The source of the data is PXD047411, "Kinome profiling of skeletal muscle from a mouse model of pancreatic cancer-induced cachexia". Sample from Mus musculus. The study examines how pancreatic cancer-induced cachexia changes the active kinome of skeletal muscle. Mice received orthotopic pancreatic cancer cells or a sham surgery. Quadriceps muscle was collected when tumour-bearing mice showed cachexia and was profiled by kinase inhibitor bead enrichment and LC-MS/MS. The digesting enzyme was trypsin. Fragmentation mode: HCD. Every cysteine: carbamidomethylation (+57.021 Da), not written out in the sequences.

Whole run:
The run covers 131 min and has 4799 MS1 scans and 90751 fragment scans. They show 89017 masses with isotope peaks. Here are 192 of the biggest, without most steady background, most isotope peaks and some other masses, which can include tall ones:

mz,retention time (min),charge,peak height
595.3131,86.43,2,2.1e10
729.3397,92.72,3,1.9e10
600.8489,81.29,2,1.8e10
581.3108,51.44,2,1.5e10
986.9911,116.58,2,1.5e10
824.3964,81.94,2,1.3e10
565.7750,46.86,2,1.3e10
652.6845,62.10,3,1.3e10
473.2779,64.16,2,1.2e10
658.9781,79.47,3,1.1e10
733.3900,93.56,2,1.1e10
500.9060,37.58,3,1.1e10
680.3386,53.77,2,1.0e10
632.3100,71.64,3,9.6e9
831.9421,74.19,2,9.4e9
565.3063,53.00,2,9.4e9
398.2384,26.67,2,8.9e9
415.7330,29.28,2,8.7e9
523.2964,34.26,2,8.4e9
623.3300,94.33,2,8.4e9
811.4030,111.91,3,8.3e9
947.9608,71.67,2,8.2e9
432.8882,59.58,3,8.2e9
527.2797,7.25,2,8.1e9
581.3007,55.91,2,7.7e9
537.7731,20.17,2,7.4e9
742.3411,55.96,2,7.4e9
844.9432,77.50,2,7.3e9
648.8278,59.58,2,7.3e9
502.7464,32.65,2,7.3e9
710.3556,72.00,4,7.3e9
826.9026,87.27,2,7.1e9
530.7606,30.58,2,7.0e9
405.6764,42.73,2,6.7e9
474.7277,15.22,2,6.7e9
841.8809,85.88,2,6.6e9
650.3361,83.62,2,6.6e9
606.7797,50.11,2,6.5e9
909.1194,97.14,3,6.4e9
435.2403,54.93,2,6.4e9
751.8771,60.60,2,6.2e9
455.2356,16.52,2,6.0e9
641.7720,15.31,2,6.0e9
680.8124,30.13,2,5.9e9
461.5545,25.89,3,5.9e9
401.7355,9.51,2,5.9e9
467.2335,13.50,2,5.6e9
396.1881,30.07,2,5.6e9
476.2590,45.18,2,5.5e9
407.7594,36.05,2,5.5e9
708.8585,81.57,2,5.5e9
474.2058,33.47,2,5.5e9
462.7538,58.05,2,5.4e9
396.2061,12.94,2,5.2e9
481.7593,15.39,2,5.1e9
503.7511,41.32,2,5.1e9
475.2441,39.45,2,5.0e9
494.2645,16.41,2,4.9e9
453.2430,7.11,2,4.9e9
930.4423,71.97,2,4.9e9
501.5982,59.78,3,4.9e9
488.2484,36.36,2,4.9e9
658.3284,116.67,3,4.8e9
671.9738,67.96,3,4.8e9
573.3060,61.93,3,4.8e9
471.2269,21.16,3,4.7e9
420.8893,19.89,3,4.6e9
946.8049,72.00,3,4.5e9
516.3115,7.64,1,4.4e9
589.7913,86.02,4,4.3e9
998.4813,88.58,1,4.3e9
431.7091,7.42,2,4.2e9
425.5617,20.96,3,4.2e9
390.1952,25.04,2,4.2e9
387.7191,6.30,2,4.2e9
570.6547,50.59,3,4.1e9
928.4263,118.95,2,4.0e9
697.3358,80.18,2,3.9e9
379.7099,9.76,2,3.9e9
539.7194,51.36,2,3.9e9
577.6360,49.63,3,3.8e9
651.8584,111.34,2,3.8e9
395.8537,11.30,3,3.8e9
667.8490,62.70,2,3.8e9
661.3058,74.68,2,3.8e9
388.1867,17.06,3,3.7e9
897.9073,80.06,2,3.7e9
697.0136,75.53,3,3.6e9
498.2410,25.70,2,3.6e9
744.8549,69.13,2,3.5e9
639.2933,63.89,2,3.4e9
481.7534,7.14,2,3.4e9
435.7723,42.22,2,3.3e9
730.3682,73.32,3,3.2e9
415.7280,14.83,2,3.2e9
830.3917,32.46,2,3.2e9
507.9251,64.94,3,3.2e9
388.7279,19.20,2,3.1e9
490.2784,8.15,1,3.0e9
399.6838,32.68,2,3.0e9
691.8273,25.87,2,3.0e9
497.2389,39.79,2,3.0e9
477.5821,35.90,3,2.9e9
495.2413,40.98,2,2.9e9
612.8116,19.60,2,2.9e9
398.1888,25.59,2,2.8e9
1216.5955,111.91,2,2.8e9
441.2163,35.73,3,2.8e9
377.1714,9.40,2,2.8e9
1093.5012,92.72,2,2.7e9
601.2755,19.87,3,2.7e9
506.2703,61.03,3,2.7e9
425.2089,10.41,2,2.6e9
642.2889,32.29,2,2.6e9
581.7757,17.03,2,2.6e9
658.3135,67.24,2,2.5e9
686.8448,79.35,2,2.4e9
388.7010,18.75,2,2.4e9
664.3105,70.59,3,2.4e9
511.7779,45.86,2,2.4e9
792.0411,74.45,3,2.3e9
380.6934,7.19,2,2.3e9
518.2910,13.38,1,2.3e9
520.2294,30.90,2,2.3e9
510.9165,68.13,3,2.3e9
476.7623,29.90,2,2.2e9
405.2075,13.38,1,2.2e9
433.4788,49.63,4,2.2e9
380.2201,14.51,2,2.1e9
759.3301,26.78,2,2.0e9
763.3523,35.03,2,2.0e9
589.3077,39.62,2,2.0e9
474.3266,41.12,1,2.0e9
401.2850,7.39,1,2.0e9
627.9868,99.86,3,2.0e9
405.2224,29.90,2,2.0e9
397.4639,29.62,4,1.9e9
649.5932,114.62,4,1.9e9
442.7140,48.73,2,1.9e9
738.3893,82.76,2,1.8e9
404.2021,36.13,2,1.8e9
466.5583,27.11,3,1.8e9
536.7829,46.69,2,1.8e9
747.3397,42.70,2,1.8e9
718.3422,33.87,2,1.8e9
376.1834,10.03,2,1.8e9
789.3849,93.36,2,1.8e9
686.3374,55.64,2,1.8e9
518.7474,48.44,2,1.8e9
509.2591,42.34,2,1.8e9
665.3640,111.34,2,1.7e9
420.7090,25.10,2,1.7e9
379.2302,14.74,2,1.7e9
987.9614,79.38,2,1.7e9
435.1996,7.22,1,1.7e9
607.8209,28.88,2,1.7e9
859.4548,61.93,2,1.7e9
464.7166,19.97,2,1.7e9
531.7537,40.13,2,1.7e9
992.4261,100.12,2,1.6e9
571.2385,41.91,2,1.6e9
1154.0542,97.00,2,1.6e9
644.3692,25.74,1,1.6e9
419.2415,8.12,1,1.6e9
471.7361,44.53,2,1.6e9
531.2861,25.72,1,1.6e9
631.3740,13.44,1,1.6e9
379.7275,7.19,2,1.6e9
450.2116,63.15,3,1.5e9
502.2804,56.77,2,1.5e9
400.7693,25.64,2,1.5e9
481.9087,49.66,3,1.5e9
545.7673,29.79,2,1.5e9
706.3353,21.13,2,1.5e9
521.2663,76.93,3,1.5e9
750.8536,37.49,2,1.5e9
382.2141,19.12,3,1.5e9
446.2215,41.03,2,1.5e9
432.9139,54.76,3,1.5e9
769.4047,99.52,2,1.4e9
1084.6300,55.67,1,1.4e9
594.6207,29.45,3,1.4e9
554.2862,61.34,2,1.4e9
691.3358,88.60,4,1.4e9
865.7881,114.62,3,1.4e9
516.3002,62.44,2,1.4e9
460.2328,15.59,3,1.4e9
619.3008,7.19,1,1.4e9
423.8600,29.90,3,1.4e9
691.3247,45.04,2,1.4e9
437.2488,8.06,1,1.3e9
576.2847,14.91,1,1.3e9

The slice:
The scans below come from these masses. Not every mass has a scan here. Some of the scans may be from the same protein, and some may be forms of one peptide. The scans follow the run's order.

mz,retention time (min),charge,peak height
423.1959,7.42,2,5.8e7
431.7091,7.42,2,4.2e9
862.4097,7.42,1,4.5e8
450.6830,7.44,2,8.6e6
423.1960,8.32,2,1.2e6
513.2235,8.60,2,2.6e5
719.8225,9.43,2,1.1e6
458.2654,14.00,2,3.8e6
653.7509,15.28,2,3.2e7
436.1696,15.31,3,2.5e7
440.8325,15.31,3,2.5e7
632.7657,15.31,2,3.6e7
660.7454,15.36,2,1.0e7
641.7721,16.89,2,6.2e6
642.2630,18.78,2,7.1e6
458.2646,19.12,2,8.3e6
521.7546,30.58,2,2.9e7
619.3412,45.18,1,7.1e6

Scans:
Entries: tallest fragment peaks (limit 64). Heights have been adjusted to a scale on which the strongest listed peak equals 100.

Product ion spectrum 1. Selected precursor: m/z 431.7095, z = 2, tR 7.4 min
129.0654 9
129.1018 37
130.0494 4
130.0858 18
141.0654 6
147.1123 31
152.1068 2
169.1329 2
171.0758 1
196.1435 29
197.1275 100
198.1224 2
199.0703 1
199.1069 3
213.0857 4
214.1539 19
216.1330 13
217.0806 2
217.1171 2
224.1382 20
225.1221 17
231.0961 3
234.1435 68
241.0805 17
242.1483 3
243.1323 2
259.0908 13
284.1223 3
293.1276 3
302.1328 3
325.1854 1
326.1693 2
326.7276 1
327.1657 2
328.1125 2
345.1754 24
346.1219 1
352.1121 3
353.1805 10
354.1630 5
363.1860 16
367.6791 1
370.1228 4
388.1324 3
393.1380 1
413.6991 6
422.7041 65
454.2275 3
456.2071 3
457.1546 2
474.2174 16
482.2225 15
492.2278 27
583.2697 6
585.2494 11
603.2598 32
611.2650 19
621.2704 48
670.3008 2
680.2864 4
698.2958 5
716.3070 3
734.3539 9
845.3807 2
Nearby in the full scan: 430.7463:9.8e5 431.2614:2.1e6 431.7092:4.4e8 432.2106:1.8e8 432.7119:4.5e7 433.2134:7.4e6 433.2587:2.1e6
Best hit: QLEEESK
Posterior probability: 0.99
Alternative assignments: none
Protein: Myosin-4 (Myh4, Q5SX39) (or a close relative)
Peak assignments:
129.0654 9 ?
129.1018 37 y1-H2O
130.0494 4 ?
130.0858 18 y1-NH3
141.0654 6 ?
147.1123 31 y1
152.1068 2 ?
169.1329 2 ?
171.0758 1 ?
196.1435 29 ?
197.1275 100 ?
198.1224 2 ?
199.0703 1 int ES-H2O
199.1069 3 ?
213.0857 4 ?
214.1539 19 a2
216.1330 13 y2-H2O
217.0806 2 int ES
217.1171 2 y2-NH3
224.1382 20 b2-H2O
225.1221 17 b2-NH3
231.0961 3 int EE-CO
234.1435 68 y2
241.0805 17 int EE-H2O
242.1483 3 b2
243.1323 2 int LE
259.0908 13 int EE
284.1223 3 ?
293.1276 3 ?
302.1328 3 y5-H2O(2+)
325.1854 1 ?
326.1693 2 ?
326.7276 1 ?
327.1657 2 ?
328.1125 2 int EES-H2O
345.1754 24 y3-H2O
346.1219 1 int EES
352.1121 3 ?
353.1805 10 b3-H2O
354.1630 5 b3-NH3
363.1860 16 y3
367.6791 1 y6(2+)
370.1228 4 int EEE-H2O
388.1324 3 int EEE
393.1380 1 ?
413.6991 6 ?
422.7041 65 prec-H2O(2+)
454.2275 3 ?
456.2071 3 ?
457.1546 2 ?
474.2174 16 y4-H2O
482.2225 15 b4-H2O
492.2278 27 y4
583.2697 6 ?
585.2494 11 ?
603.2598 32 y5-H2O
611.2650 19 b5-H2O
621.2704 48 y5
670.3008 2 ?
680.2864 4 ?
698.2958 5 b6-H2O
716.3070 3 b6
734.3539 9 y6
845.3807 2 ?

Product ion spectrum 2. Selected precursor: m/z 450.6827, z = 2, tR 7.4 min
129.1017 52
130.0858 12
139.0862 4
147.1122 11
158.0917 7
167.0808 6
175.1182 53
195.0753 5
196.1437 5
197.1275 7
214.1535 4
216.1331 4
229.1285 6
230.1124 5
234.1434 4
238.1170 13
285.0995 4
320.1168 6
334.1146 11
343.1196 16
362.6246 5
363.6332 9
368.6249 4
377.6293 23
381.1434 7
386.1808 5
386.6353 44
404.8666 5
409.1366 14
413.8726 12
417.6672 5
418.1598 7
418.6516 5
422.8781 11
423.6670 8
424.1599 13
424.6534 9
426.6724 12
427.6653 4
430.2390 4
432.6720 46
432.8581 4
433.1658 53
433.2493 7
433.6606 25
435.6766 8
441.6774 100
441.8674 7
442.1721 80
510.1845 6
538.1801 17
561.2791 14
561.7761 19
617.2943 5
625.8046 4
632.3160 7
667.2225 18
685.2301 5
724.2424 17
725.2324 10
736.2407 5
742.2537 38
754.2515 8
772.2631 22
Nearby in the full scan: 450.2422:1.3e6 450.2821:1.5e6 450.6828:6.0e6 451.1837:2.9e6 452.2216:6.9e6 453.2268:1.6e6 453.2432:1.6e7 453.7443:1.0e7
Best hit: not identified

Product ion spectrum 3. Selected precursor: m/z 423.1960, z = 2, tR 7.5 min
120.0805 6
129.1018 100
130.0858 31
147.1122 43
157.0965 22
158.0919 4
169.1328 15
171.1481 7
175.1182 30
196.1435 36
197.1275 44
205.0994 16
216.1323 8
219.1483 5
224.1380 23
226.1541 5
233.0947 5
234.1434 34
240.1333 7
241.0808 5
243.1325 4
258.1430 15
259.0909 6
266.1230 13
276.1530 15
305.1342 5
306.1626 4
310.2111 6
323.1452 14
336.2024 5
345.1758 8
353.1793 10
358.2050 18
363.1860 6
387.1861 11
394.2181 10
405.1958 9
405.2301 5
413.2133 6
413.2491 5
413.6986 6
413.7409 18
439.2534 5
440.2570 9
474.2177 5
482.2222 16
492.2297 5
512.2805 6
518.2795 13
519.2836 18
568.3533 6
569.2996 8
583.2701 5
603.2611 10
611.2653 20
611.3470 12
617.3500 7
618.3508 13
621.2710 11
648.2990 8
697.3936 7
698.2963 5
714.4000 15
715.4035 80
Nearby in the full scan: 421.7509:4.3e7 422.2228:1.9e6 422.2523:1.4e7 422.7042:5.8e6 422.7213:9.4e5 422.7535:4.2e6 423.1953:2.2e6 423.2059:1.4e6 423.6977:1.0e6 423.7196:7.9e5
Compared with scan 1, the neutral mass is about 17.03 Da lighter. Shared peaks include scan 1's y1, y2, y3, y4 and y5.
Best hit: [-17.0265]-QLEEESK
Posterior probability: 0.99
Alternative assignments: none
Protein: Myosin-4 (Myh4, Q5SX39) (or a close relative)
Peak assignments:
120.0805 6 ?
129.1018 100 y1-H2O
130.0858 31 y1-NH3
147.1122 43 y1
157.0965 22 ?
158.0919 4 ?
169.1328 15 ?
171.1481 7 ?
175.1182 30 ?
196.1435 36 ?
197.1275 44 a2
205.0994 16 ?
216.1323 8 y2-H2O
219.1483 5 ?
224.1380 23 ?
226.1541 5 ?
233.0947 5 ?
234.1434 34 y2
240.1333 7 ?
241.0808 5 ?
243.1325 4 ?
258.1430 15 ?
259.0909 6 ?
266.1230 13 ?
276.1530 15 ?
305.1342 5 ?
306.1626 4 ?
310.2111 6 ?
323.1452 14 ?
336.2024 5 ?
345.1758 8 y3-H2O
353.1793 10 ?
358.2050 18 ?
363.1860 6 y3
387.1861 11 ?
394.2181 10 ?
405.1958 9 ?
405.2301 5 ?
413.2133 6 ?
413.2491 5 ?
413.6986 6 ?
413.7409 18 ?
439.2534 5 ?
440.2570 9 ?
474.2177 5 y4-H2O
482.2222 16 ?
492.2297 5 y4
512.2805 6 ?
518.2795 13 ?
519.2836 18 ?
568.3533 6 ?
569.2996 8 ?
583.2701 5 ?
603.2611 10 y5-H2O
611.2653 20 ?
611.3470 12 ?
617.3500 7 ?
618.3508 13 ?
621.2710 11 y5
648.2990 8 ?
697.3936 7 ?
698.2963 5 ?
714.4000 15 ?
715.4035 80 ?

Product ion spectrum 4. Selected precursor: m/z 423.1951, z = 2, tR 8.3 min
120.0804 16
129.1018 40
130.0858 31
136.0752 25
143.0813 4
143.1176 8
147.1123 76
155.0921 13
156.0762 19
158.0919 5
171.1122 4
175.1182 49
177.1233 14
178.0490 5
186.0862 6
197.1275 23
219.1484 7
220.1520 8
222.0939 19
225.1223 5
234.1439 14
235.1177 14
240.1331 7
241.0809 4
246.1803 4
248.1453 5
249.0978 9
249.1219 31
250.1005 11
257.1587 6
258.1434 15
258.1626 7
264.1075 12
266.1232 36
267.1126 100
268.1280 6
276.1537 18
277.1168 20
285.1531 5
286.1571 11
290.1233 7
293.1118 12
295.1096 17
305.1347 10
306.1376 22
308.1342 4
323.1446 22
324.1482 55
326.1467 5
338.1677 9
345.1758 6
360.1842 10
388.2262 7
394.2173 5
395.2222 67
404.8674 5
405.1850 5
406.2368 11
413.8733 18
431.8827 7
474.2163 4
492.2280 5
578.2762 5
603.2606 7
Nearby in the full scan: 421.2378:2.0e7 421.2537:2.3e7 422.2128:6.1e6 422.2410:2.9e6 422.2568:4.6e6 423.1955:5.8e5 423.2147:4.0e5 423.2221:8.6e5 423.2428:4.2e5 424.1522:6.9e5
Same precursor as scan 3. Shared peaks include that scan's y1, y2 and y4.
Best hit: [-17.0265]-QLEEESK
Posterior probability: 0.98
Alternative assignments: none
Protein: Myosin-4 (Myh4, Q5SX39) (or a close relative)
Peak assignments:
120.0804 16 ?
129.1018 40 y1-H2O
130.0858 31 y1-NH3
136.0752 25 ?
143.0813 4 ?
143.1176 8 ?
147.1123 76 y1
155.0921 13 ?
156.0762 19 ?
158.0919 5 ?
171.1122 4 ?
175.1182 49 ?
177.1233 14 ?
178.0490 5 ?
186.0862 6 ?
197.1275 23 a2
219.1484 7 ?
220.1520 8 ?
222.0939 19 ?
225.1223 5 b2
234.1439 14 y2
235.1177 14 ?
240.1331 7 ?
241.0809 4 ?
246.1803 4 ?
248.1453 5 ?
249.0978 9 ?
249.1219 31 ?
250.1005 11 ?
257.1587 6 ?
258.1434 15 ?
258.1626 7 ?
264.1075 12 ?
266.1232 36 ?
267.1126 100 ?
268.1280 6 ?
276.1537 18 ?
277.1168 20 ?
285.1531 5 ?
286.1571 11 ?
290.1233 7 ?
293.1118 12 ?
295.1096 17 ?
305.1347 10 ?
306.1376 22 ?
308.1342 4 ?
323.1446 22 ?
324.1482 55 ?
326.1467 5 ?
338.1677 9 ?
345.1758 6 y3-H2O
360.1842 10 ?
388.2262 7 ?
394.2173 5 ?
395.2222 67 ?
404.8674 5 ?
405.1850 5 ?
406.2368 11 ?
413.8733 18 ?
431.8827 7 ?
474.2163 4 y4-H2O
492.2280 5 y4
578.2762 5 ?
603.2606 7 y5-H2O

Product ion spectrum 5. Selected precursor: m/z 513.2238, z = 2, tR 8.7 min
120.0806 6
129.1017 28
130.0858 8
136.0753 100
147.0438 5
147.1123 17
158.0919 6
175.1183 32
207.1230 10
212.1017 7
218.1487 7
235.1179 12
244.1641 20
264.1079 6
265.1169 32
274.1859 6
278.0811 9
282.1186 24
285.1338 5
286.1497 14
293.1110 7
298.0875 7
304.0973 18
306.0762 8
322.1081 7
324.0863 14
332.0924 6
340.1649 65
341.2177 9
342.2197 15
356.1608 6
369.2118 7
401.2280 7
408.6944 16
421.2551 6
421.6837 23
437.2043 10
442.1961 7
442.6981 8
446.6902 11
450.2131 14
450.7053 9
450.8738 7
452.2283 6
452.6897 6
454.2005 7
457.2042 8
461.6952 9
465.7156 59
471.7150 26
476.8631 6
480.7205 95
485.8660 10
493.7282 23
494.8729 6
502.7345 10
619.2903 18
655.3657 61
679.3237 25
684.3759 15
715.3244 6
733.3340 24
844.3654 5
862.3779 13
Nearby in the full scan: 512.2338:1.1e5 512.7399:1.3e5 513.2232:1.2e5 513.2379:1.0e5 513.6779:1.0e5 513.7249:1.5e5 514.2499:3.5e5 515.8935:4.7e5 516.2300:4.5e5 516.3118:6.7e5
Best hit: YEEEQEAK
Posterior probability: 0.70
Alternative assignments: none
Protein: Myosin-4 (Myh4, Q5SX39) (or a close relative), if the peptide is right
Peak assignments:
120.0806 6 ?
129.1017 28 y1-H2O
130.0858 8 y1-NH3
136.0753 100 immonium Y
147.0438 5 ?
147.1123 17 y1
158.0919 6 ?
175.1183 32 ?
207.1230 10 ?
212.1017 7 ?
218.1487 7 y2
235.1179 12 ?
244.1641 20 ?
264.1079 6 ?
265.1169 32 a2
274.1859 6 ?
278.0811 9 ?
282.1186 24 ?
285.1338 5 ?
286.1497 14 ?
293.1110 7 b2
298.0875 7 ?
304.0973 18 ?
306.0762 8 ?
322.1081 7 ?
324.0863 14 ?
332.0924 6 ?
340.1649 65 ?
341.2177 9 ?
342.2197 15 ?
356.1608 6 ?
369.2118 7 ?
401.2280 7 ?
408.6944 16 ?
421.2551 6 ?
421.6837 23 ?
437.2043 10 ?
442.1961 7 ?
442.6981 8 ?
446.6902 11 ?
450.2131 14 ?
450.7053 9 ?
450.8738 7 ?
452.2283 6 ?
452.6897 6 ?
454.2005 7 ?
457.2042 8 ?
461.6952 9 ?
465.7156 59 ?
471.7150 26 ?
476.8631 6 ?
480.7205 95 ?
485.8660 10 ?
493.7282 23 ?
494.8729 6 ?
502.7345 10 ?
619.2903 18 ?
655.3657 61 ?
679.3237 25 ?
684.3759 15 ?
715.3244 6 y6-H2O
733.3340 24 y6
844.3654 5 y7-H2O
862.3779 13 y7

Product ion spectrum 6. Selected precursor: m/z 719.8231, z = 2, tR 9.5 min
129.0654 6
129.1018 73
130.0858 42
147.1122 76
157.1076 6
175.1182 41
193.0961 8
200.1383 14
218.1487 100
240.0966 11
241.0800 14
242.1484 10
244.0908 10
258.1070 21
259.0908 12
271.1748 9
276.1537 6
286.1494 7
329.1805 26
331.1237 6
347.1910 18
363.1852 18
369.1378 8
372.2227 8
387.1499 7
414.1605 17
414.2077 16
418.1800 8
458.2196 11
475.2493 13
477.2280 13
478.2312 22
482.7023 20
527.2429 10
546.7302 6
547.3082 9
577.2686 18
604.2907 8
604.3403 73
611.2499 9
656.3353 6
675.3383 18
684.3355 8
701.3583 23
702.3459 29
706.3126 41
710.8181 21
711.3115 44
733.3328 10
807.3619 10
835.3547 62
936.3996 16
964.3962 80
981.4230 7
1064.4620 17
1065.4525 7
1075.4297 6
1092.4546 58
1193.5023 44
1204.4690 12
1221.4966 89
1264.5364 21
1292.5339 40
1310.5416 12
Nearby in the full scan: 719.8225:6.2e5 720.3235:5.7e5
Best hit: REQYEEEQEAK
Posterior probability: 0.99
Alternative assignments: none
Protein: Myosin-4 (Myh4, Q5SX39) (or a close relative)
Peak assignments:
129.0654 6 ?
129.1018 73 y1-H2O
130.0858 42 y1-NH3
147.1122 76 y1
157.1076 6 ?
175.1182 41 ?
193.0961 8 ?
200.1383 14 y2-H2O
218.1487 100 y2
240.0966 11 int EQ-H2O
241.0800 14 int EE-H2O
242.1484 10 ?
244.0908 10 ?
258.1070 21 int EQ
259.0908 12 int EE
271.1748 9 ?
276.1537 6 ?
286.1494 7 b2
329.1805 26 y3-H2O
331.1237 6 ?
347.1910 18 y3
363.1852 18 ?
369.1378 8 int EEQ-H2O
372.2227 8 ?
387.1499 7 int EEQ
414.1605 17 ?
414.2077 16 b3
418.1800 8 b6(2+)
458.2196 11 y4-NH3
475.2493 13 y4
477.2280 13 ?
478.2312 22 ?
482.7023 20 b7(2+)
527.2429 10 ?
546.7302 6 b8(2+)
547.3082 9 ?
577.2686 18 b4
604.2907 8 y5
604.3403 73 ?
611.2499 9 b9(2+)
656.3353 6 ?
675.3383 18 ?
684.3355 8 ?
701.3583 23 ?
702.3459 29 ?
706.3126 41 b5
710.8181 21 prec-H2O(2+)
711.3115 44 prec-NH3(2+)
733.3328 10 y6
807.3619 10 a6
835.3547 62 b6
936.3996 16 a7
964.3962 80 b7
981.4230 7 ?
1064.4620 17 a8
1065.4525 7 ?
1075.4297 6 b8-NH3
1092.4546 58 b8
1193.5023 44 a9
1204.4690 12 b9-NH3
1221.4966 89 b9
1264.5364 21 y10-H2O
1292.5339 40 b10
1310.5416 12 ?

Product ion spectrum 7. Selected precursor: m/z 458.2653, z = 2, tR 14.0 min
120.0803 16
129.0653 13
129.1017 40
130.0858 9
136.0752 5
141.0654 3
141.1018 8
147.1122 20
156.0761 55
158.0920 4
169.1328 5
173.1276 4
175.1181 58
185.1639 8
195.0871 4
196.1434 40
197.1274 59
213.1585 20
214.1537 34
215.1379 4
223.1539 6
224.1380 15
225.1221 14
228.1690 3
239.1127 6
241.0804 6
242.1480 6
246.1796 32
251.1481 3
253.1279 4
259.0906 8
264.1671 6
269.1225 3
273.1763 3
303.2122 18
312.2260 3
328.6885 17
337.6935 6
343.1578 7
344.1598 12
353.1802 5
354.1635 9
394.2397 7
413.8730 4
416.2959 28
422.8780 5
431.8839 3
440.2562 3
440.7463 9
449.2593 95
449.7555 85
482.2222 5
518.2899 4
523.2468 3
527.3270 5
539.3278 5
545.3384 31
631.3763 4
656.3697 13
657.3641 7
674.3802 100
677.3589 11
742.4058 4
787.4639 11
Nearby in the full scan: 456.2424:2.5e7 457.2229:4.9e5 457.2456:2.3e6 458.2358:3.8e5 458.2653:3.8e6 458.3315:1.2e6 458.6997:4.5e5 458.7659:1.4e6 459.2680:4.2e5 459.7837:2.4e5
Best hit: QIEELKR
Posterior probability: 0.50
Alternative assignments: QLEELKR 0.50
The sequence fits with Ile and with Leu.
Protein: Myosin-4 (Myh4, Q5SX39) (or a close relative)
Peak assignments for the leading candidate:
120.0803 16 ?
129.0653 13 ?
129.1017 40 ?
130.0858 9 ?
136.0752 5 ?
141.0654 3 ?
141.1018 8 ?
147.1122 20 ?
156.0761 55 ?
158.0920 4 y1-NH3
169.1328 5 ?
173.1276 4 ?
175.1181 58 y1
185.1639 8 ?
195.0871 4 ?
196.1434 40 ?
197.1274 59 ?
213.1585 20 ?
214.1537 34 a2
215.1379 4 ?
223.1539 6 ?
224.1380 15 b2-H2O
225.1221 14 b2-NH3
228.1690 3 ?
239.1127 6 ?
241.0804 6 int EE-H2O
242.1480 6 b2
246.1796 32 ?
251.1481 3 ?
253.1279 4 ?
259.0906 8 int EE
264.1671 6 y4-H2O(2+)
269.1225 3 ?
273.1763 3 y4(2+)
303.2122 18 y2
312.2260 3 ?
328.6885 17 y5-H2O(2+)
337.6935 6 y5(2+)
343.1578 7 ?
344.1598 12 ?
353.1802 5 b3-H2O
354.1635 9 b3-NH3
394.2397 7 y6(2+)
413.8730 4 ?
416.2959 28 y3
422.8780 5 ?
431.8839 3 ?
440.2562 3 ?
440.7463 9 ?
449.2593 95 prec-H2O(2+)
449.7555 85 prec-NH3(2+)
482.2222 5 b4-H2O
518.2899 4 ?
523.2468 3 ?
527.3270 5 y4-H2O
539.3278 5 ?
545.3384 31 y4
631.3763 4 ?
656.3697 13 y5-H2O
657.3641 7 ?
674.3802 100 y5
677.3589 11 ?
742.4058 4 ?
787.4639 11 y6

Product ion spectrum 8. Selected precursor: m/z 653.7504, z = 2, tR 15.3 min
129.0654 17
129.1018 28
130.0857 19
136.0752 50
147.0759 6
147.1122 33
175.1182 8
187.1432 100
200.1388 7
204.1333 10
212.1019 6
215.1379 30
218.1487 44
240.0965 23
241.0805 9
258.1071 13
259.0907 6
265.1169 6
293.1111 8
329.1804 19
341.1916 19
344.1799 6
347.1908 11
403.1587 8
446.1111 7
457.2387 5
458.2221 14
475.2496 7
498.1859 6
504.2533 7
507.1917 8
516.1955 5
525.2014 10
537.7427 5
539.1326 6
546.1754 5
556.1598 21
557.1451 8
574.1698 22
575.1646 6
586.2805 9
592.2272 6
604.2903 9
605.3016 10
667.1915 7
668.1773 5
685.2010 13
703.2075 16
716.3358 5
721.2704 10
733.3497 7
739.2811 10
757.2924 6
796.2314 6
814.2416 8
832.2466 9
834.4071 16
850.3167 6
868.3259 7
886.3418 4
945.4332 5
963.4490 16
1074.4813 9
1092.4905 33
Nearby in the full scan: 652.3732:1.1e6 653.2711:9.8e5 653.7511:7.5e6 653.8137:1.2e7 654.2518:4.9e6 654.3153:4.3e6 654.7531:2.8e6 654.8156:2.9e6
Compared with scan 6, the neutral mass is about 132.15 Da lighter. The peaks in common include that scan's y1, y2, y3, y4 and y5. Shifted by that mass: that scan's b5 to 574.1698 (b4 here), b6 to 703.2075 (b5 here), b7 to 832.2466 (b6 here).
Best hit: EQYEEEQEAK with an aluminium ion in place of three protons (+23.958 Da) (unlocalised)
Posterior probability: 0.90
Alternative assignments: none
Protein: Myosin-4 (Myh4, Q5SX39) (or a close relative)
Peak assignments:
129.0654 17 ?
129.1018 28 y1-H2O
130.0857 19 y1-NH3
136.0752 50 immonium Y
147.0759 6 ?
147.1122 33 y1
175.1182 8 ?
187.1432 100 ?
200.1388 7 y2-H2O
204.1333 10 ?
212.1019 6 ?
215.1379 30 ?
218.1487 44 y2
240.0965 23 b2-H2O
241.0805 9 b2-NH3
258.1071 13 b2
259.0907 6 int EE
265.1169 6 ?
293.1111 8 ?
329.1804 19 y3-H2O
341.1916 19 ?
344.1799 6 ?
347.1908 11 y3
403.1587 8 b3-H2O
446.1111 7 int YE[+23.9581]E
457.2387 5 y4-H2O
458.2221 14 y4-NH3
475.2496 7 y4
498.1859 6 ?
504.2533 7 ?
507.1917 8 ?
516.1955 5 y8-H2O(2+)
525.2014 10 y8(2+)
537.7427 5 ?
539.1326 6 ?
546.1754 5 a4
556.1598 21 b4-H2O
557.1451 8 b4-NH3
574.1698 22 b4
575.1646 6 ?
586.2805 9 y5-H2O
592.2272 6 ?
604.2903 9 y5
605.3016 10 ?
667.1915 7 ?
668.1773 5 ?
685.2010 13 b5-H2O
703.2075 16 b5
716.3358 5 ?
721.2704 10 ?
733.3497 7 ?
739.2811 10 ?
757.2924 6 ?
796.2314 6 ?
814.2416 8 b6-H2O
832.2466 9 b6
834.4071 16 ?
850.3167 6 ?
868.3259 7 y7-H2O
886.3418 4 ?
945.4332 5 ?
963.4490 16 ?
1074.4813 9 ?
1092.4905 33 ?

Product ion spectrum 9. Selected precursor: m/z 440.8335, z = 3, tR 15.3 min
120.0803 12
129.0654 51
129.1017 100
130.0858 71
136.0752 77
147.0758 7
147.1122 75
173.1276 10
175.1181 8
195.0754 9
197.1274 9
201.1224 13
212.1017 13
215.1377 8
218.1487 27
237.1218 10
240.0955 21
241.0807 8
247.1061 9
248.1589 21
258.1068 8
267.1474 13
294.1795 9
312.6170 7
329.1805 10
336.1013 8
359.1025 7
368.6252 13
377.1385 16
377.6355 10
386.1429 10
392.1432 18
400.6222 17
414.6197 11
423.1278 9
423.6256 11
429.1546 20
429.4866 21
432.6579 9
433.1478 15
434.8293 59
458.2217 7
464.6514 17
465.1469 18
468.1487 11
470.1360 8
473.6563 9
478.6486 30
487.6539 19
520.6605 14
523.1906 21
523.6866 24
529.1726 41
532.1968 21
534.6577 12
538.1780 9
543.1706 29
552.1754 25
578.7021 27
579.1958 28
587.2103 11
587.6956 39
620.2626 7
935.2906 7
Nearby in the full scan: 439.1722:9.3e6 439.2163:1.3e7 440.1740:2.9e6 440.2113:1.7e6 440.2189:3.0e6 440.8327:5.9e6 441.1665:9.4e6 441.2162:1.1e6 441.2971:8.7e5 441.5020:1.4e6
Best hit: EQYEEEQEAK + a calcium ion in place of two protons (+37.947 Da) (site open)
Posterior probability: 0.40
Alternative assignments: none
Protein: Myosin-4 (Myh4, Q5SX39) (or a close relative), if the peptide is right
Peak assignments:
120.0803 12 ?
129.0654 51 ?
129.1017 100 y1-H2O
130.0858 71 y1-NH3
136.0752 77 immonium Y
147.0758 7 ?
147.1122 75 y1
173.1276 10 ?
175.1181 8 ?
195.0754 9 ?
197.1274 9 ?
201.1224 13 y2-NH3
212.1017 13 ?
215.1377 8 ?
218.1487 27 y2
237.1218 10 ?
240.0955 21 b2-H2O
241.0807 8 b2-NH3
247.1061 9 ?
248.1589 21 ?
258.1068 8 b2
267.1474 13 ?
294.1795 9 ?
312.6170 7 ?
329.1805 10 y3-H2O
336.1013 8 ?
359.1025 7 ?
368.6252 13 ?
377.1385 16 y6-H2O(2+)
377.6355 10 ?
386.1429 10 y6(2+)
392.1432 18 ?
400.6222 17 ?
414.6197 11 ?
423.1278 9 ?
423.6256 11 ?
429.1546 20 ?
429.4866 21 ?
432.6579 9 ?
433.1478 15 ?
434.8293 59 prec-H2O(3+)
458.2217 7 y4-NH3
464.6514 17 ?
465.1469 18 ?
468.1487 11 ?
470.1360 8 ?
473.6563 9 ?
478.6486 30 ?
487.6539 19 ?
520.6605 14 ?
523.1906 21 y8-H2O(2+)
523.6866 24 y8-NH3(2+)
529.1726 41 ?
532.1968 21 y8(2+)
534.6577 12 ?
538.1780 9 ?
543.1706 29 ?
552.1754 25 ?
578.7021 27 ?
579.1958 28 ?
587.2103 11 ?
587.6956 39 ?
620.2626 7 ?
935.2906 7 ?

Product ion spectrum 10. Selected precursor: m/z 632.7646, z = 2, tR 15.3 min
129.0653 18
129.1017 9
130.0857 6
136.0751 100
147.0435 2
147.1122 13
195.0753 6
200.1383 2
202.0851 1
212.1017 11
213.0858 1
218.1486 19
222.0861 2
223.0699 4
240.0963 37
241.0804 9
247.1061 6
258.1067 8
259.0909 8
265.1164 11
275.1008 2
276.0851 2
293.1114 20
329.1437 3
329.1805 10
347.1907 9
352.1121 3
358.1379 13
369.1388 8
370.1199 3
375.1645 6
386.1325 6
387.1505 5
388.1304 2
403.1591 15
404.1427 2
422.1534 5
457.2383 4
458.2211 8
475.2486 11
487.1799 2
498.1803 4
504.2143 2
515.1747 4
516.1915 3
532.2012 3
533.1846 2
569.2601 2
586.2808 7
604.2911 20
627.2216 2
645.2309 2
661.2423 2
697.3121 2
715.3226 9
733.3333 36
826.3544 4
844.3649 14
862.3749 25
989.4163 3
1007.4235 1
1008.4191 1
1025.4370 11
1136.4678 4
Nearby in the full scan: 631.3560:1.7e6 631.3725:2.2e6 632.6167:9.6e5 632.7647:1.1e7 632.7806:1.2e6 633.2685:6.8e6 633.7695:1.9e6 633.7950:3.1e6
Best hit: E[-18.0106]QYEEEQEAK
Posterior probability: 0.40
Alternative assignments: EQYE[-18.0106]EEQEAK 0.25; EQYEE[-18.0106]EQEAK 0.20
Localization is not certain.
Protein: Myosin-4 (Myh4, Q5SX39) (or a close relative)
Peak assignments for the leading candidate:
129.0653 18 ?
129.1017 9 y1-H2O
130.0857 6 y1-NH3
136.0751 100 immonium Y
147.0435 2 ?
147.1122 13 y1
195.0753 6 ?
200.1383 2 y2-H2O
202.0851 1 ?
212.1017 11 a2
213.0858 1 ?
218.1486 19 y2
222.0861 2 b2-H2O
223.0699 4 b2-NH3
240.0963 37 b2
241.0804 9 int EE-H2O
247.1061 6 ?
258.1067 8 int EQ
259.0909 8 int EE
265.1164 11 int YE-CO
275.1008 2 int YE-H2O
276.0851 2 ?
293.1114 20 int YE
329.1437 3 int QEA
329.1805 10 y3-H2O
347.1907 9 y3
352.1121 3 ?
358.1379 13 ?
369.1388 8 int EEQ-H2O
370.1199 3 int EEE-H2O
375.1645 6 a3
386.1325 6 b3-NH3
387.1505 5 int EEQ
388.1304 2 int EEE
403.1591 15 b3
404.1427 2 int YEE-H2O
422.1534 5 int YEE
457.2383 4 y4-H2O
458.2211 8 y4-NH3
475.2486 11 y4
487.1799 2 ?
498.1803 4 ?
504.2143 2 y8-H2O(2+)
515.1747 4 b4-NH3
516.1915 3 int EEEQ
532.2012 3 b4
533.1846 2 ?
569.2601 2 ?
586.2808 7 y5-H2O
604.2911 20 y5
627.2216 2 ?
645.2309 2 ?
661.2423 2 b5
697.3121 2 ?
715.3226 9 y6-H2O
733.3333 36 y6
826.3544 4 ?
844.3649 14 y7-H2O
862.3749 25 y7
989.4163 3 ?
1007.4235 1 y8-H2O
1008.4191 1 y8-NH3
1025.4370 11 y8
1136.4678 4 y9-NH3

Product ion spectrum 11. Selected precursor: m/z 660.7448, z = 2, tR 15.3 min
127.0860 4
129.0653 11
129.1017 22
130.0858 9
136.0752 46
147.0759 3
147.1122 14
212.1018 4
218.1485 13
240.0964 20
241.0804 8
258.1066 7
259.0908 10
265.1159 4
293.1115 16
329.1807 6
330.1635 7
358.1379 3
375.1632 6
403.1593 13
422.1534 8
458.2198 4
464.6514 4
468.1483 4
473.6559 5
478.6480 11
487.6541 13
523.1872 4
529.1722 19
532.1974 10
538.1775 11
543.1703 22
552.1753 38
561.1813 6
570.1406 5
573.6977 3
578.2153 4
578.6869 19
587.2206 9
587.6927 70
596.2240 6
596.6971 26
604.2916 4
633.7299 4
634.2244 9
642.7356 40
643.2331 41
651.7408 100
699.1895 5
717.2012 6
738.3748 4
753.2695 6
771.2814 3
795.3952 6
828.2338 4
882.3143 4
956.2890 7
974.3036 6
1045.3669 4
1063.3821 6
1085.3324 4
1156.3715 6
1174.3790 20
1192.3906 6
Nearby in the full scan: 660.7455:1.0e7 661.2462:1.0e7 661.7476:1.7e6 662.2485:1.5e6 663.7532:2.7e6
Relative to scan 8, the neutral mass is about 13.99 Da heavier. Shared peaks include scan 8's b2, y1, y2 and y5. Shifted by that mass, divided by the ion's charge: that scan's b5 to 717.2012, y8(2+) to 532.1974.
Best hit: EQYEEEQEAK with a calcium ion in place of two protons (+37.947 Da) (unlocalised)
Posterior probability: 0.90
Alternative assignments: none
Protein: Myosin-4 (Myh4, Q5SX39) (or a close relative)
Peak assignments:
127.0860 4 ?
129.0653 11 ?
129.1017 22 y1-H2O
130.0858 9 y1-NH3
136.0752 46 immonium Y
147.0759 3 ?
147.1122 14 y1
212.1018 4 ?
218.1485 13 y2
240.0964 20 b2-H2O
241.0804 8 b2-NH3
258.1066 7 b2
259.0908 10 ?
265.1159 4 int YE-CO
293.1115 16 int YE
329.1807 6 y3-H2O
330.1635 7 y3-NH3
358.1379 3 ?
375.1632 6 ?
403.1593 13 b3-H2O
422.1534 8 ?
458.2198 4 y4-NH3
464.6514 4 ?
468.1483 4 ?
473.6559 5 ?
478.6480 11 ?
487.6541 13 ?
523.1872 4 y8-H2O(2+)
529.1722 19 ?
532.1974 10 y8(2+)
538.1775 11 ?
543.1703 22 ?
552.1753 38 ?
561.1813 6 ?
570.1406 5 ?
573.6977 3 ?
578.2153 4 ?
578.6869 19 ?
587.2206 9 y9-H2O(2+)
587.6927 70 ?
596.2240 6 y9(2+)
596.6971 26 ?
604.2916 4 y5
633.7299 4 ?
634.2244 9 ?
642.7356 40 ?
643.2331 41 ?
651.7408 100 prec-H2O(2+)
699.1895 5 b5-H2O
717.2012 6 b5
738.3748 4 ?
753.2695 6 y6-H2O
771.2814 3 y6
795.3952 6 ?
828.2338 4 b6-H2O
882.3143 4 y7-H2O
956.2890 7 b7-H2O
974.3036 6 b7
1045.3669 4 y8-H2O
1063.3821 6 y8
1085.3324 4 b8-H2O
1156.3715 6 b9-H2O
1174.3790 20 b9
1192.3906 6 ?

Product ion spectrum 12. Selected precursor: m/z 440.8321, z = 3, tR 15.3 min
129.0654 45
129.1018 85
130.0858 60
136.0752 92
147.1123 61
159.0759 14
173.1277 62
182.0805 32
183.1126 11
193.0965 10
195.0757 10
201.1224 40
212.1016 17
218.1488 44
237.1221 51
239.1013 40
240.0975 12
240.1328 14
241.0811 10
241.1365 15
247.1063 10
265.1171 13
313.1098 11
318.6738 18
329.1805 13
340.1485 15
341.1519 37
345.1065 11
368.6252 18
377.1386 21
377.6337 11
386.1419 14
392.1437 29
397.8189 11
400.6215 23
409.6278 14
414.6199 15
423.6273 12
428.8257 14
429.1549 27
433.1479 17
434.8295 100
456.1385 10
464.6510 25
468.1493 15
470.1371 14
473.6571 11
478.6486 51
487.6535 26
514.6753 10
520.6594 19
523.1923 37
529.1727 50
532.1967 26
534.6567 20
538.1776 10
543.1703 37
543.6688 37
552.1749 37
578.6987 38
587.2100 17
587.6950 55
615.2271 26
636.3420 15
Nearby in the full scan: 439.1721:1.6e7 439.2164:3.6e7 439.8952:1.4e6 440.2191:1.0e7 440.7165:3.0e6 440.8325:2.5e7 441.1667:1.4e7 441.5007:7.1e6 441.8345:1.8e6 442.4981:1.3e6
Best hit: EQYEEEQEAK, carrying a calcium ion in place of two protons (+37.947 Da) at an undetermined site
Posterior probability: 0.40
Alternative assignments: none
Protein: Myosin-4 (Myh4, Q5SX39) (or a close relative), if the peptide is right
Peak assignments:
129.0654 45 ?
129.1018 85 y1-H2O
130.0858 60 y1-NH3
136.0752 92 immonium Y
147.1123 61 y1
159.0759 14 ?
173.1277 62 ?
182.0805 32 ?
183.1126 11 ?
193.0965 10 ?
195.0757 10 ?
201.1224 40 y2-NH3
212.1016 17 ?
218.1488 44 y2
237.1221 51 ?
239.1013 40 ?
240.0975 12 b2-H2O
240.1328 14 ?
241.0811 10 b2-NH3
241.1365 15 ?
247.1063 10 ?
265.1171 13 ?
313.1098 11 ?
318.6738 18 ?
329.1805 13 y3-H2O
340.1485 15 ?
341.1519 37 ?
345.1065 11 ?
368.6252 18 ?
377.1386 21 y6-H2O(2+)
377.6337 11 y6-NH3(2+)
386.1419 14 y6(2+)
392.1437 29 ?
397.8189 11 y9(3+)
400.6215 23 ?
409.6278 14 ?
414.6199 15 ?
423.6273 12 ?
428.8257 14 ?
429.1549 27 ?
433.1479 17 ?
434.8295 100 prec-H2O(3+)
456.1385 10 ?
464.6510 25 ?
468.1493 15 ?
470.1371 14 ?
473.6571 11 ?
478.6486 51 ?
487.6535 26 ?
514.6753 10 ?
520.6594 19 ?
523.1923 37 y8-H2O(2+)
529.1727 50 ?
532.1967 26 y8(2+)
534.6567 20 ?
538.1776 10 ?
543.1703 37 ?
543.6688 37 ?
552.1749 37 ?
578.6987 38 ?
587.2100 17 ?
587.6950 55 ?
615.2271 26 ?
636.3420 15 ?

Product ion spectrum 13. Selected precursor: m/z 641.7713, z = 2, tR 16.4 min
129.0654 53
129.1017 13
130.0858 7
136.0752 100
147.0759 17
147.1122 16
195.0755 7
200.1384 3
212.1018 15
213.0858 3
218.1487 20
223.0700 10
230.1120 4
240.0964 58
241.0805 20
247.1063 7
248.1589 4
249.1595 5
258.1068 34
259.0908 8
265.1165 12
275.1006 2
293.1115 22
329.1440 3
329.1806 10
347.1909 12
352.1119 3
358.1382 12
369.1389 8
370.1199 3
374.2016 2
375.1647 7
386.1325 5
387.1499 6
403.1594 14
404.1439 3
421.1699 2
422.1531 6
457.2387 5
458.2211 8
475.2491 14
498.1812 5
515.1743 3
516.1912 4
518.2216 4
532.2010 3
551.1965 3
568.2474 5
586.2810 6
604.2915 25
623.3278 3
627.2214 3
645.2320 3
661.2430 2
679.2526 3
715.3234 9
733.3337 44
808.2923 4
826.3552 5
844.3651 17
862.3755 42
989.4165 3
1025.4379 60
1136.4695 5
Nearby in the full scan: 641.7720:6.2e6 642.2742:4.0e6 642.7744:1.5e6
Relative to scan 8, the neutral mass is about 23.96 Da lighter. The peaks in common include scan 8's b2, y1, y2, y3, y4 and y5. Moved by the same mass: that scan's b5 to 679.2526, b6 to 808.2923.
Best hit: EQYEEEQEAK
Posterior probability: 0.99
Alternative assignments: none
Protein: Myosin-4 (Myh4, Q5SX39) (or a close relative)
Peak assignments:
129.0654 53 ?
129.1017 13 y1-H2O
130.0858 7 y1-NH3
136.0752 100 immonium Y
147.0759 17 ?
147.1122 16 y1
195.0755 7 ?
200.1384 3 y2-H2O
212.1018 15 ?
213.0858 3 ?
218.1487 20 y2
223.0700 10 ?
230.1120 4 a2
240.0964 58 b2-H2O
241.0805 20 b2-NH3
247.1063 7 ?
248.1589 4 ?
249.1595 5 ?
258.1068 34 b2
259.0908 8 int EE
265.1165 12 int YE-CO
275.1006 2 int YE-H2O
293.1115 22 int YE
329.1440 3 int QEA
329.1806 10 y3-H2O
347.1909 12 y3
352.1119 3 ?
358.1382 12 ?
369.1389 8 int EEQ-H2O
370.1199 3 ?
374.2016 2 ?
375.1647 7 ?
386.1325 5 ?
387.1499 6 int EEQ
403.1594 14 b3-H2O
404.1439 3 b3-NH3
421.1699 2 b3
422.1531 6 int YEE
457.2387 5 y4-H2O
458.2211 8 y4-NH3
475.2491 14 y4
498.1812 5 ?
515.1743 3 ?
516.1912 4 int EEEQ
518.2216 4 ?
532.2010 3 b4-H2O
551.1965 3 int YEEE
568.2474 5 y9-H2O(2+)
586.2810 6 y5-H2O
604.2915 25 y5
623.3278 3 ?
627.2214 3 ?
645.2320 3 ?
661.2430 2 b5-H2O
679.2526 3 b5
715.3234 9 y6-H2O
733.3337 44 y6
808.2923 4 b6
826.3552 5 ?
844.3651 17 y7-H2O
862.3755 42 y7
989.4165 3 ?
1025.4379 60 y8
1136.4695 5 y9-NH3

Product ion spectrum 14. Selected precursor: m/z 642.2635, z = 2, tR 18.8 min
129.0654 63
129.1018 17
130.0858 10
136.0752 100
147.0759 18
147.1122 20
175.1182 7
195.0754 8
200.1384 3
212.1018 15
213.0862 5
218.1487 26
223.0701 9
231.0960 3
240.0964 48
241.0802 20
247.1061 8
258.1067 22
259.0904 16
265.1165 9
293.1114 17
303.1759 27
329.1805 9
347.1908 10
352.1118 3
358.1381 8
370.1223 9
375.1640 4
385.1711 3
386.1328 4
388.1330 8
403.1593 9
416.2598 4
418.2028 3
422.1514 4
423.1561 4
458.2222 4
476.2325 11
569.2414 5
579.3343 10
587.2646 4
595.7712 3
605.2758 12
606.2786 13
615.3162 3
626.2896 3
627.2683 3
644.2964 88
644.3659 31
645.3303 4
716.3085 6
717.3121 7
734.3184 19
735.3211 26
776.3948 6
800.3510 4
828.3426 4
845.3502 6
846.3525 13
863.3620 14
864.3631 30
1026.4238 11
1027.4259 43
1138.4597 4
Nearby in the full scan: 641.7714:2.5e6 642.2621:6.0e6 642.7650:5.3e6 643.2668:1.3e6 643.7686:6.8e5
Compared with scan 13, this peptide measures about 0.98 Da heavier. Shared peaks include scan 13's b2, y1, y2 and y3. Shifted by that mass: scan 13's y4 to 476.2325, y5 to 605.2758, y6 to 734.3184, y7 to 863.3620, y8 to 1026.4238.
Best hit: EQYEEEQ[+0.9840]EAK
Posterior probability: 0.99
Alternative assignments: none
Protein: Myosin-4 (Myh4, Q5SX39) (or a close relative)
Peak assignments:
129.0654 63 ?
129.1018 17 y1-H2O
130.0858 10 y1-NH3
136.0752 100 immonium Y
147.0759 18 ?
147.1122 20 y1
175.1182 7 ?
195.0754 8 ?
200.1384 3 y2-H2O
212.1018 15 ?
213.0862 5 ?
218.1487 26 y2
223.0701 9 ?
231.0960 3 int EE-CO
240.0964 48 b2-H2O
241.0802 20 b2-NH3
247.1061 8 ?
258.1067 22 b2
259.0904 16 int EE
265.1165 9 int YE-CO
293.1114 17 int YE
303.1759 27 ?
329.1805 9 y3-H2O
347.1908 10 y3
352.1118 3 ?
358.1381 8 ?
370.1223 9 int EEE-H2O
375.1640 4 ?
385.1711 3 ?
386.1328 4 ?
388.1330 8 int EEE
403.1593 9 b3-H2O
416.2598 4 ?
418.2028 3 ?
422.1514 4 int YEE
423.1561 4 ?
458.2222 4 y4-H2O
476.2325 11 y4
569.2414 5 ?
579.3343 10 ?
587.2646 4 y5-H2O
595.7712 3 ?
605.2758 12 y5
606.2786 13 ?
615.3162 3 ?
626.2896 3 ?
627.2683 3 ?
644.2964 88 ?
644.3659 31 ?
645.3303 4 ?
716.3085 6 y6-H2O
717.3121 7 ?
734.3184 19 y6
735.3211 26 ?
776.3948 6 ?
800.3510 4 ?
828.3426 4 ?
845.3502 6 y7-H2O
846.3525 13 ?
863.3620 14 y7
864.3631 30 ?
1026.4238 11 y8
1027.4259 43 ?
1138.4597 4 ?

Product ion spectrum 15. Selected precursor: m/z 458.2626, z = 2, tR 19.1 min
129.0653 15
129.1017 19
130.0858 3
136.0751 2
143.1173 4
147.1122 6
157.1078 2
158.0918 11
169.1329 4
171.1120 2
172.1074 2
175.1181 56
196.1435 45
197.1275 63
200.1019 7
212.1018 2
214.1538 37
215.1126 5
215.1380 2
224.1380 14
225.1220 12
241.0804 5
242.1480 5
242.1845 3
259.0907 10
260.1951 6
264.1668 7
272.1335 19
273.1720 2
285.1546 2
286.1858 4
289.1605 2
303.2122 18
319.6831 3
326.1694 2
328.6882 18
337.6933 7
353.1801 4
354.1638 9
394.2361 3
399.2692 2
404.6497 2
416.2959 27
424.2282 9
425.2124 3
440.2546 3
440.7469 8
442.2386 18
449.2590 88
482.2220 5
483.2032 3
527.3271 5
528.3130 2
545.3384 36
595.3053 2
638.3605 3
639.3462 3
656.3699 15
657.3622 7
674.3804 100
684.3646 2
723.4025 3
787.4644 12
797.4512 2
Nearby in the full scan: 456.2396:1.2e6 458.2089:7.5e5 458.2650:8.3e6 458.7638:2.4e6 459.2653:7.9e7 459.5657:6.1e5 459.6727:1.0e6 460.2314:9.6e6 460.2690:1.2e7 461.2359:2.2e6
Best hit: QIEELKR
Posterior probability: 0.50
Alternative assignments: QLEELKR 0.50
The sequence fits with Ile and with Leu.
Protein: Myosin-4 (Myh4, Q5SX39) (or a close relative)
Peak assignments for the leading candidate:
129.0653 15 ?
129.1017 19 ?
130.0858 3 ?
136.0751 2 ?
143.1173 4 ?
147.1122 6 ?
157.1078 2 y1-H2O
158.0918 11 y1-NH3
169.1329 4 ?
171.1120 2 ?
172.1074 2 ?
175.1181 56 y1
196.1435 45 ?
197.1275 63 ?
200.1019 7 ?
212.1018 2 ?
214.1538 37 a2
215.1126 5 ?
215.1380 2 ?
224.1380 14 b2-H2O
225.1220 12 b2-NH3
241.0804 5 int EE-H2O
242.1480 5 b2
242.1845 3 int LK
259.0907 10 int EE
260.1951 6 ?
264.1668 7 y4-H2O(2+)
272.1335 19 ?
273.1720 2 y4(2+)
285.1546 2 ?
286.1858 4 y2-NH3
289.1605 2 ?
303.2122 18 y2
319.6831 3 ?
326.1694 2 ?
328.6882 18 y5-H2O(2+)
337.6933 7 y5(2+)
353.1801 4 b3-H2O
354.1638 9 b3-NH3
394.2361 3 y6(2+)
399.2692 2 y3-NH3
404.6497 2 ?
416.2959 27 y3
424.2282 9 ?
425.2124 3 ?
440.2546 3 ?
440.7469 8 ?
442.2386 18 ?
449.2590 88 prec-H2O(2+)
482.2220 5 b4-H2O
483.2032 3 b4-NH3
527.3271 5 y4-H2O
528.3130 2 y4-NH3
545.3384 36 y4
595.3053 2 b5-H2O
638.3605 3 ?
639.3462 3 ?
656.3699 15 y5-H2O
657.3622 7 ?
674.3804 100 y5
684.3646 2 ?
723.4025 3 b6-H2O
787.4644 12 y6
797.4512 2 ?

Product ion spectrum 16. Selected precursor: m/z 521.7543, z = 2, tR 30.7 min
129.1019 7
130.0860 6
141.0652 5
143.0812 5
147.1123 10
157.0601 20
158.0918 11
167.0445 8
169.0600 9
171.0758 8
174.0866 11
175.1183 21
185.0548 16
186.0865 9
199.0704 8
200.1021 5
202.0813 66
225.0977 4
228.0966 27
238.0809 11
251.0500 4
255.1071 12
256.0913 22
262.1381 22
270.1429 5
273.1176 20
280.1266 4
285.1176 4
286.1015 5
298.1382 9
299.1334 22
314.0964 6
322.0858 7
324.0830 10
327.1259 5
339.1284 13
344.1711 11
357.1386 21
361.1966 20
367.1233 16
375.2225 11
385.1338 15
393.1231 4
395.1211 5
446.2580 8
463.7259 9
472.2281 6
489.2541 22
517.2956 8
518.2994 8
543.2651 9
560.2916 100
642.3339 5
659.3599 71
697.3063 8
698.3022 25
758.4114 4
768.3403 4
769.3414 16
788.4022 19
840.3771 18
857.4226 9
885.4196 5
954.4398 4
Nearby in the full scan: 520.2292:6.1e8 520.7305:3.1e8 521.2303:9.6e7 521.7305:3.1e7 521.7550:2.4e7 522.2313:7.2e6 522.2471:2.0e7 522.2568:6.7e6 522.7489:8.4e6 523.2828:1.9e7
Best hit: ANS[-18.0106]EVAQWR
Posterior probability: 0.75
Alternative assignments: ANSE[-18.0106]VAQWR 0.15
Localization is not certain.
Protein: Myosin-4 (Myh4, Q5SX39) (or a close relative)
Peak assignments for the leading candidate:
129.1019 7 ?
130.0860 6 ?
141.0652 5 ?
143.0812 5 ?
147.1123 10 ?
157.0601 20 ?
158.0918 11 a2
167.0445 8 ?
169.0600 9 b2-NH3
171.0758 8 int S[-18.0106]E-CO
174.0866 11 ?
175.1183 21 y1
185.0548 16 ?
186.0865 9 b2
199.0704 8 int S[-18.0106]E
200.1021 5 int AQ
202.0813 66 ?
225.0977 4 ?
228.0966 27 ?
238.0809 11 b3-NH3
251.0500 4 ?
255.1071 12 b3
256.0913 22 ?
262.1381 22 ?
270.1429 5 ?
273.1176 20 ?
280.1266 4 int S[-18.0106]EV-H2O
285.1176 4 ?
286.1015 5 ?
298.1382 9 int S[-18.0106]EV
299.1334 22 ?
314.0964 6 ?
322.0858 7 ?
324.0830 10 ?
327.1259 5 ?
339.1284 13 ?
344.1711 11 y2-NH3
357.1386 21 ?
361.1966 20 y2
367.1233 16 b4-NH3
375.2225 11 ?
385.1338 15 ?
393.1231 4 ?
395.1211 5 ?
446.2580 8 ?
463.7259 9 ?
472.2281 6 y3-NH3
489.2541 22 y3
517.2956 8 ?
518.2994 8 ?
543.2651 9 y4-NH3
560.2916 100 y4
642.3339 5 y5-NH3
659.3599 71 y5
697.3063 8 ?
698.3022 25 ?
758.4114 4 ?
768.3403 4 ?
769.3414 16 ?
788.4022 19 y6
840.3771 18 ?
857.4226 9 y7
885.4196 5 ?
954.4398 4 y8-NH3

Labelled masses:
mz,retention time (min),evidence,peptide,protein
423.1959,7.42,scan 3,[-17.0265]-QLEEESK,Myh4 (or a close relative)
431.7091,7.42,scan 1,QLEEESK,Myh4 (or a close relative)
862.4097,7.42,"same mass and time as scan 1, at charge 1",QLEEESK,Myh4 (or a close relative)
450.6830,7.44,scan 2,unknown,-
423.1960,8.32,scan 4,[-17.0265]-QLEEESK,Myh4 (or a close relative)
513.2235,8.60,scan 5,YEEEQEAK (uncertain),"Myh4 (or a close relative), if the peptide is right"
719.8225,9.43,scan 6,REQYEEEQEAK,Myh4 (or a close relative)
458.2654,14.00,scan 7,QIEELKR (I or L uncertain),Myh4 (or a close relative)
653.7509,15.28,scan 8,"EQYEEEQEAK plus an aluminium ion in place of three protons (+23.958 Da), site not determined",Myh4 (or a close relative)
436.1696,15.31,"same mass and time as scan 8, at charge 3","EQYEEEQEAK and an aluminium ion in place of three protons (+23.958 Da), position not fixed by the fragments",Myh4 (or a close relative)
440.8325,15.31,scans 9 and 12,"EQYEEEQEAK and a calcium ion in place of two protons (+37.947 Da), position not fixed by the fragments (only a guess)","Myh4 (or a close relative), if the peptide is right"
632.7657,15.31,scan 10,E[-18.0106]QYEEEQEAK (site uncertain),Myh4 (or a close relative)
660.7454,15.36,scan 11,EQYEEEQEAK with a calcium ion in place of two protons (+37.947 Da); the site is not settled,Myh4 (or a close relative)
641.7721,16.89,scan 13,EQYEEEQEAK,Myh4 (or a close relative)
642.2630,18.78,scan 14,EQYEEEQ[+0.9840]EAK,Myh4 (or a close relative)
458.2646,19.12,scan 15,QIEELKR (I or L uncertain),Myh4 (or a close relative)
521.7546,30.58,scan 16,ANS[-18.0106]EVAQWR (site uncertain),Myh4 (or a close relative)
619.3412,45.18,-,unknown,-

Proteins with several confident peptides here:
- Scans 1, 3, 4, 6, 7, 8, 10, 11, 13, 14, 15 and 16: 5 peptides of Myosin-4 (Myh4, Q5SX39). These scans cover residues 1315-1328, 1348-1358 and 1368-1376 of its 1939 residues. Each could also come from a close relative. Scans 5, 9 and 12 may belong here too.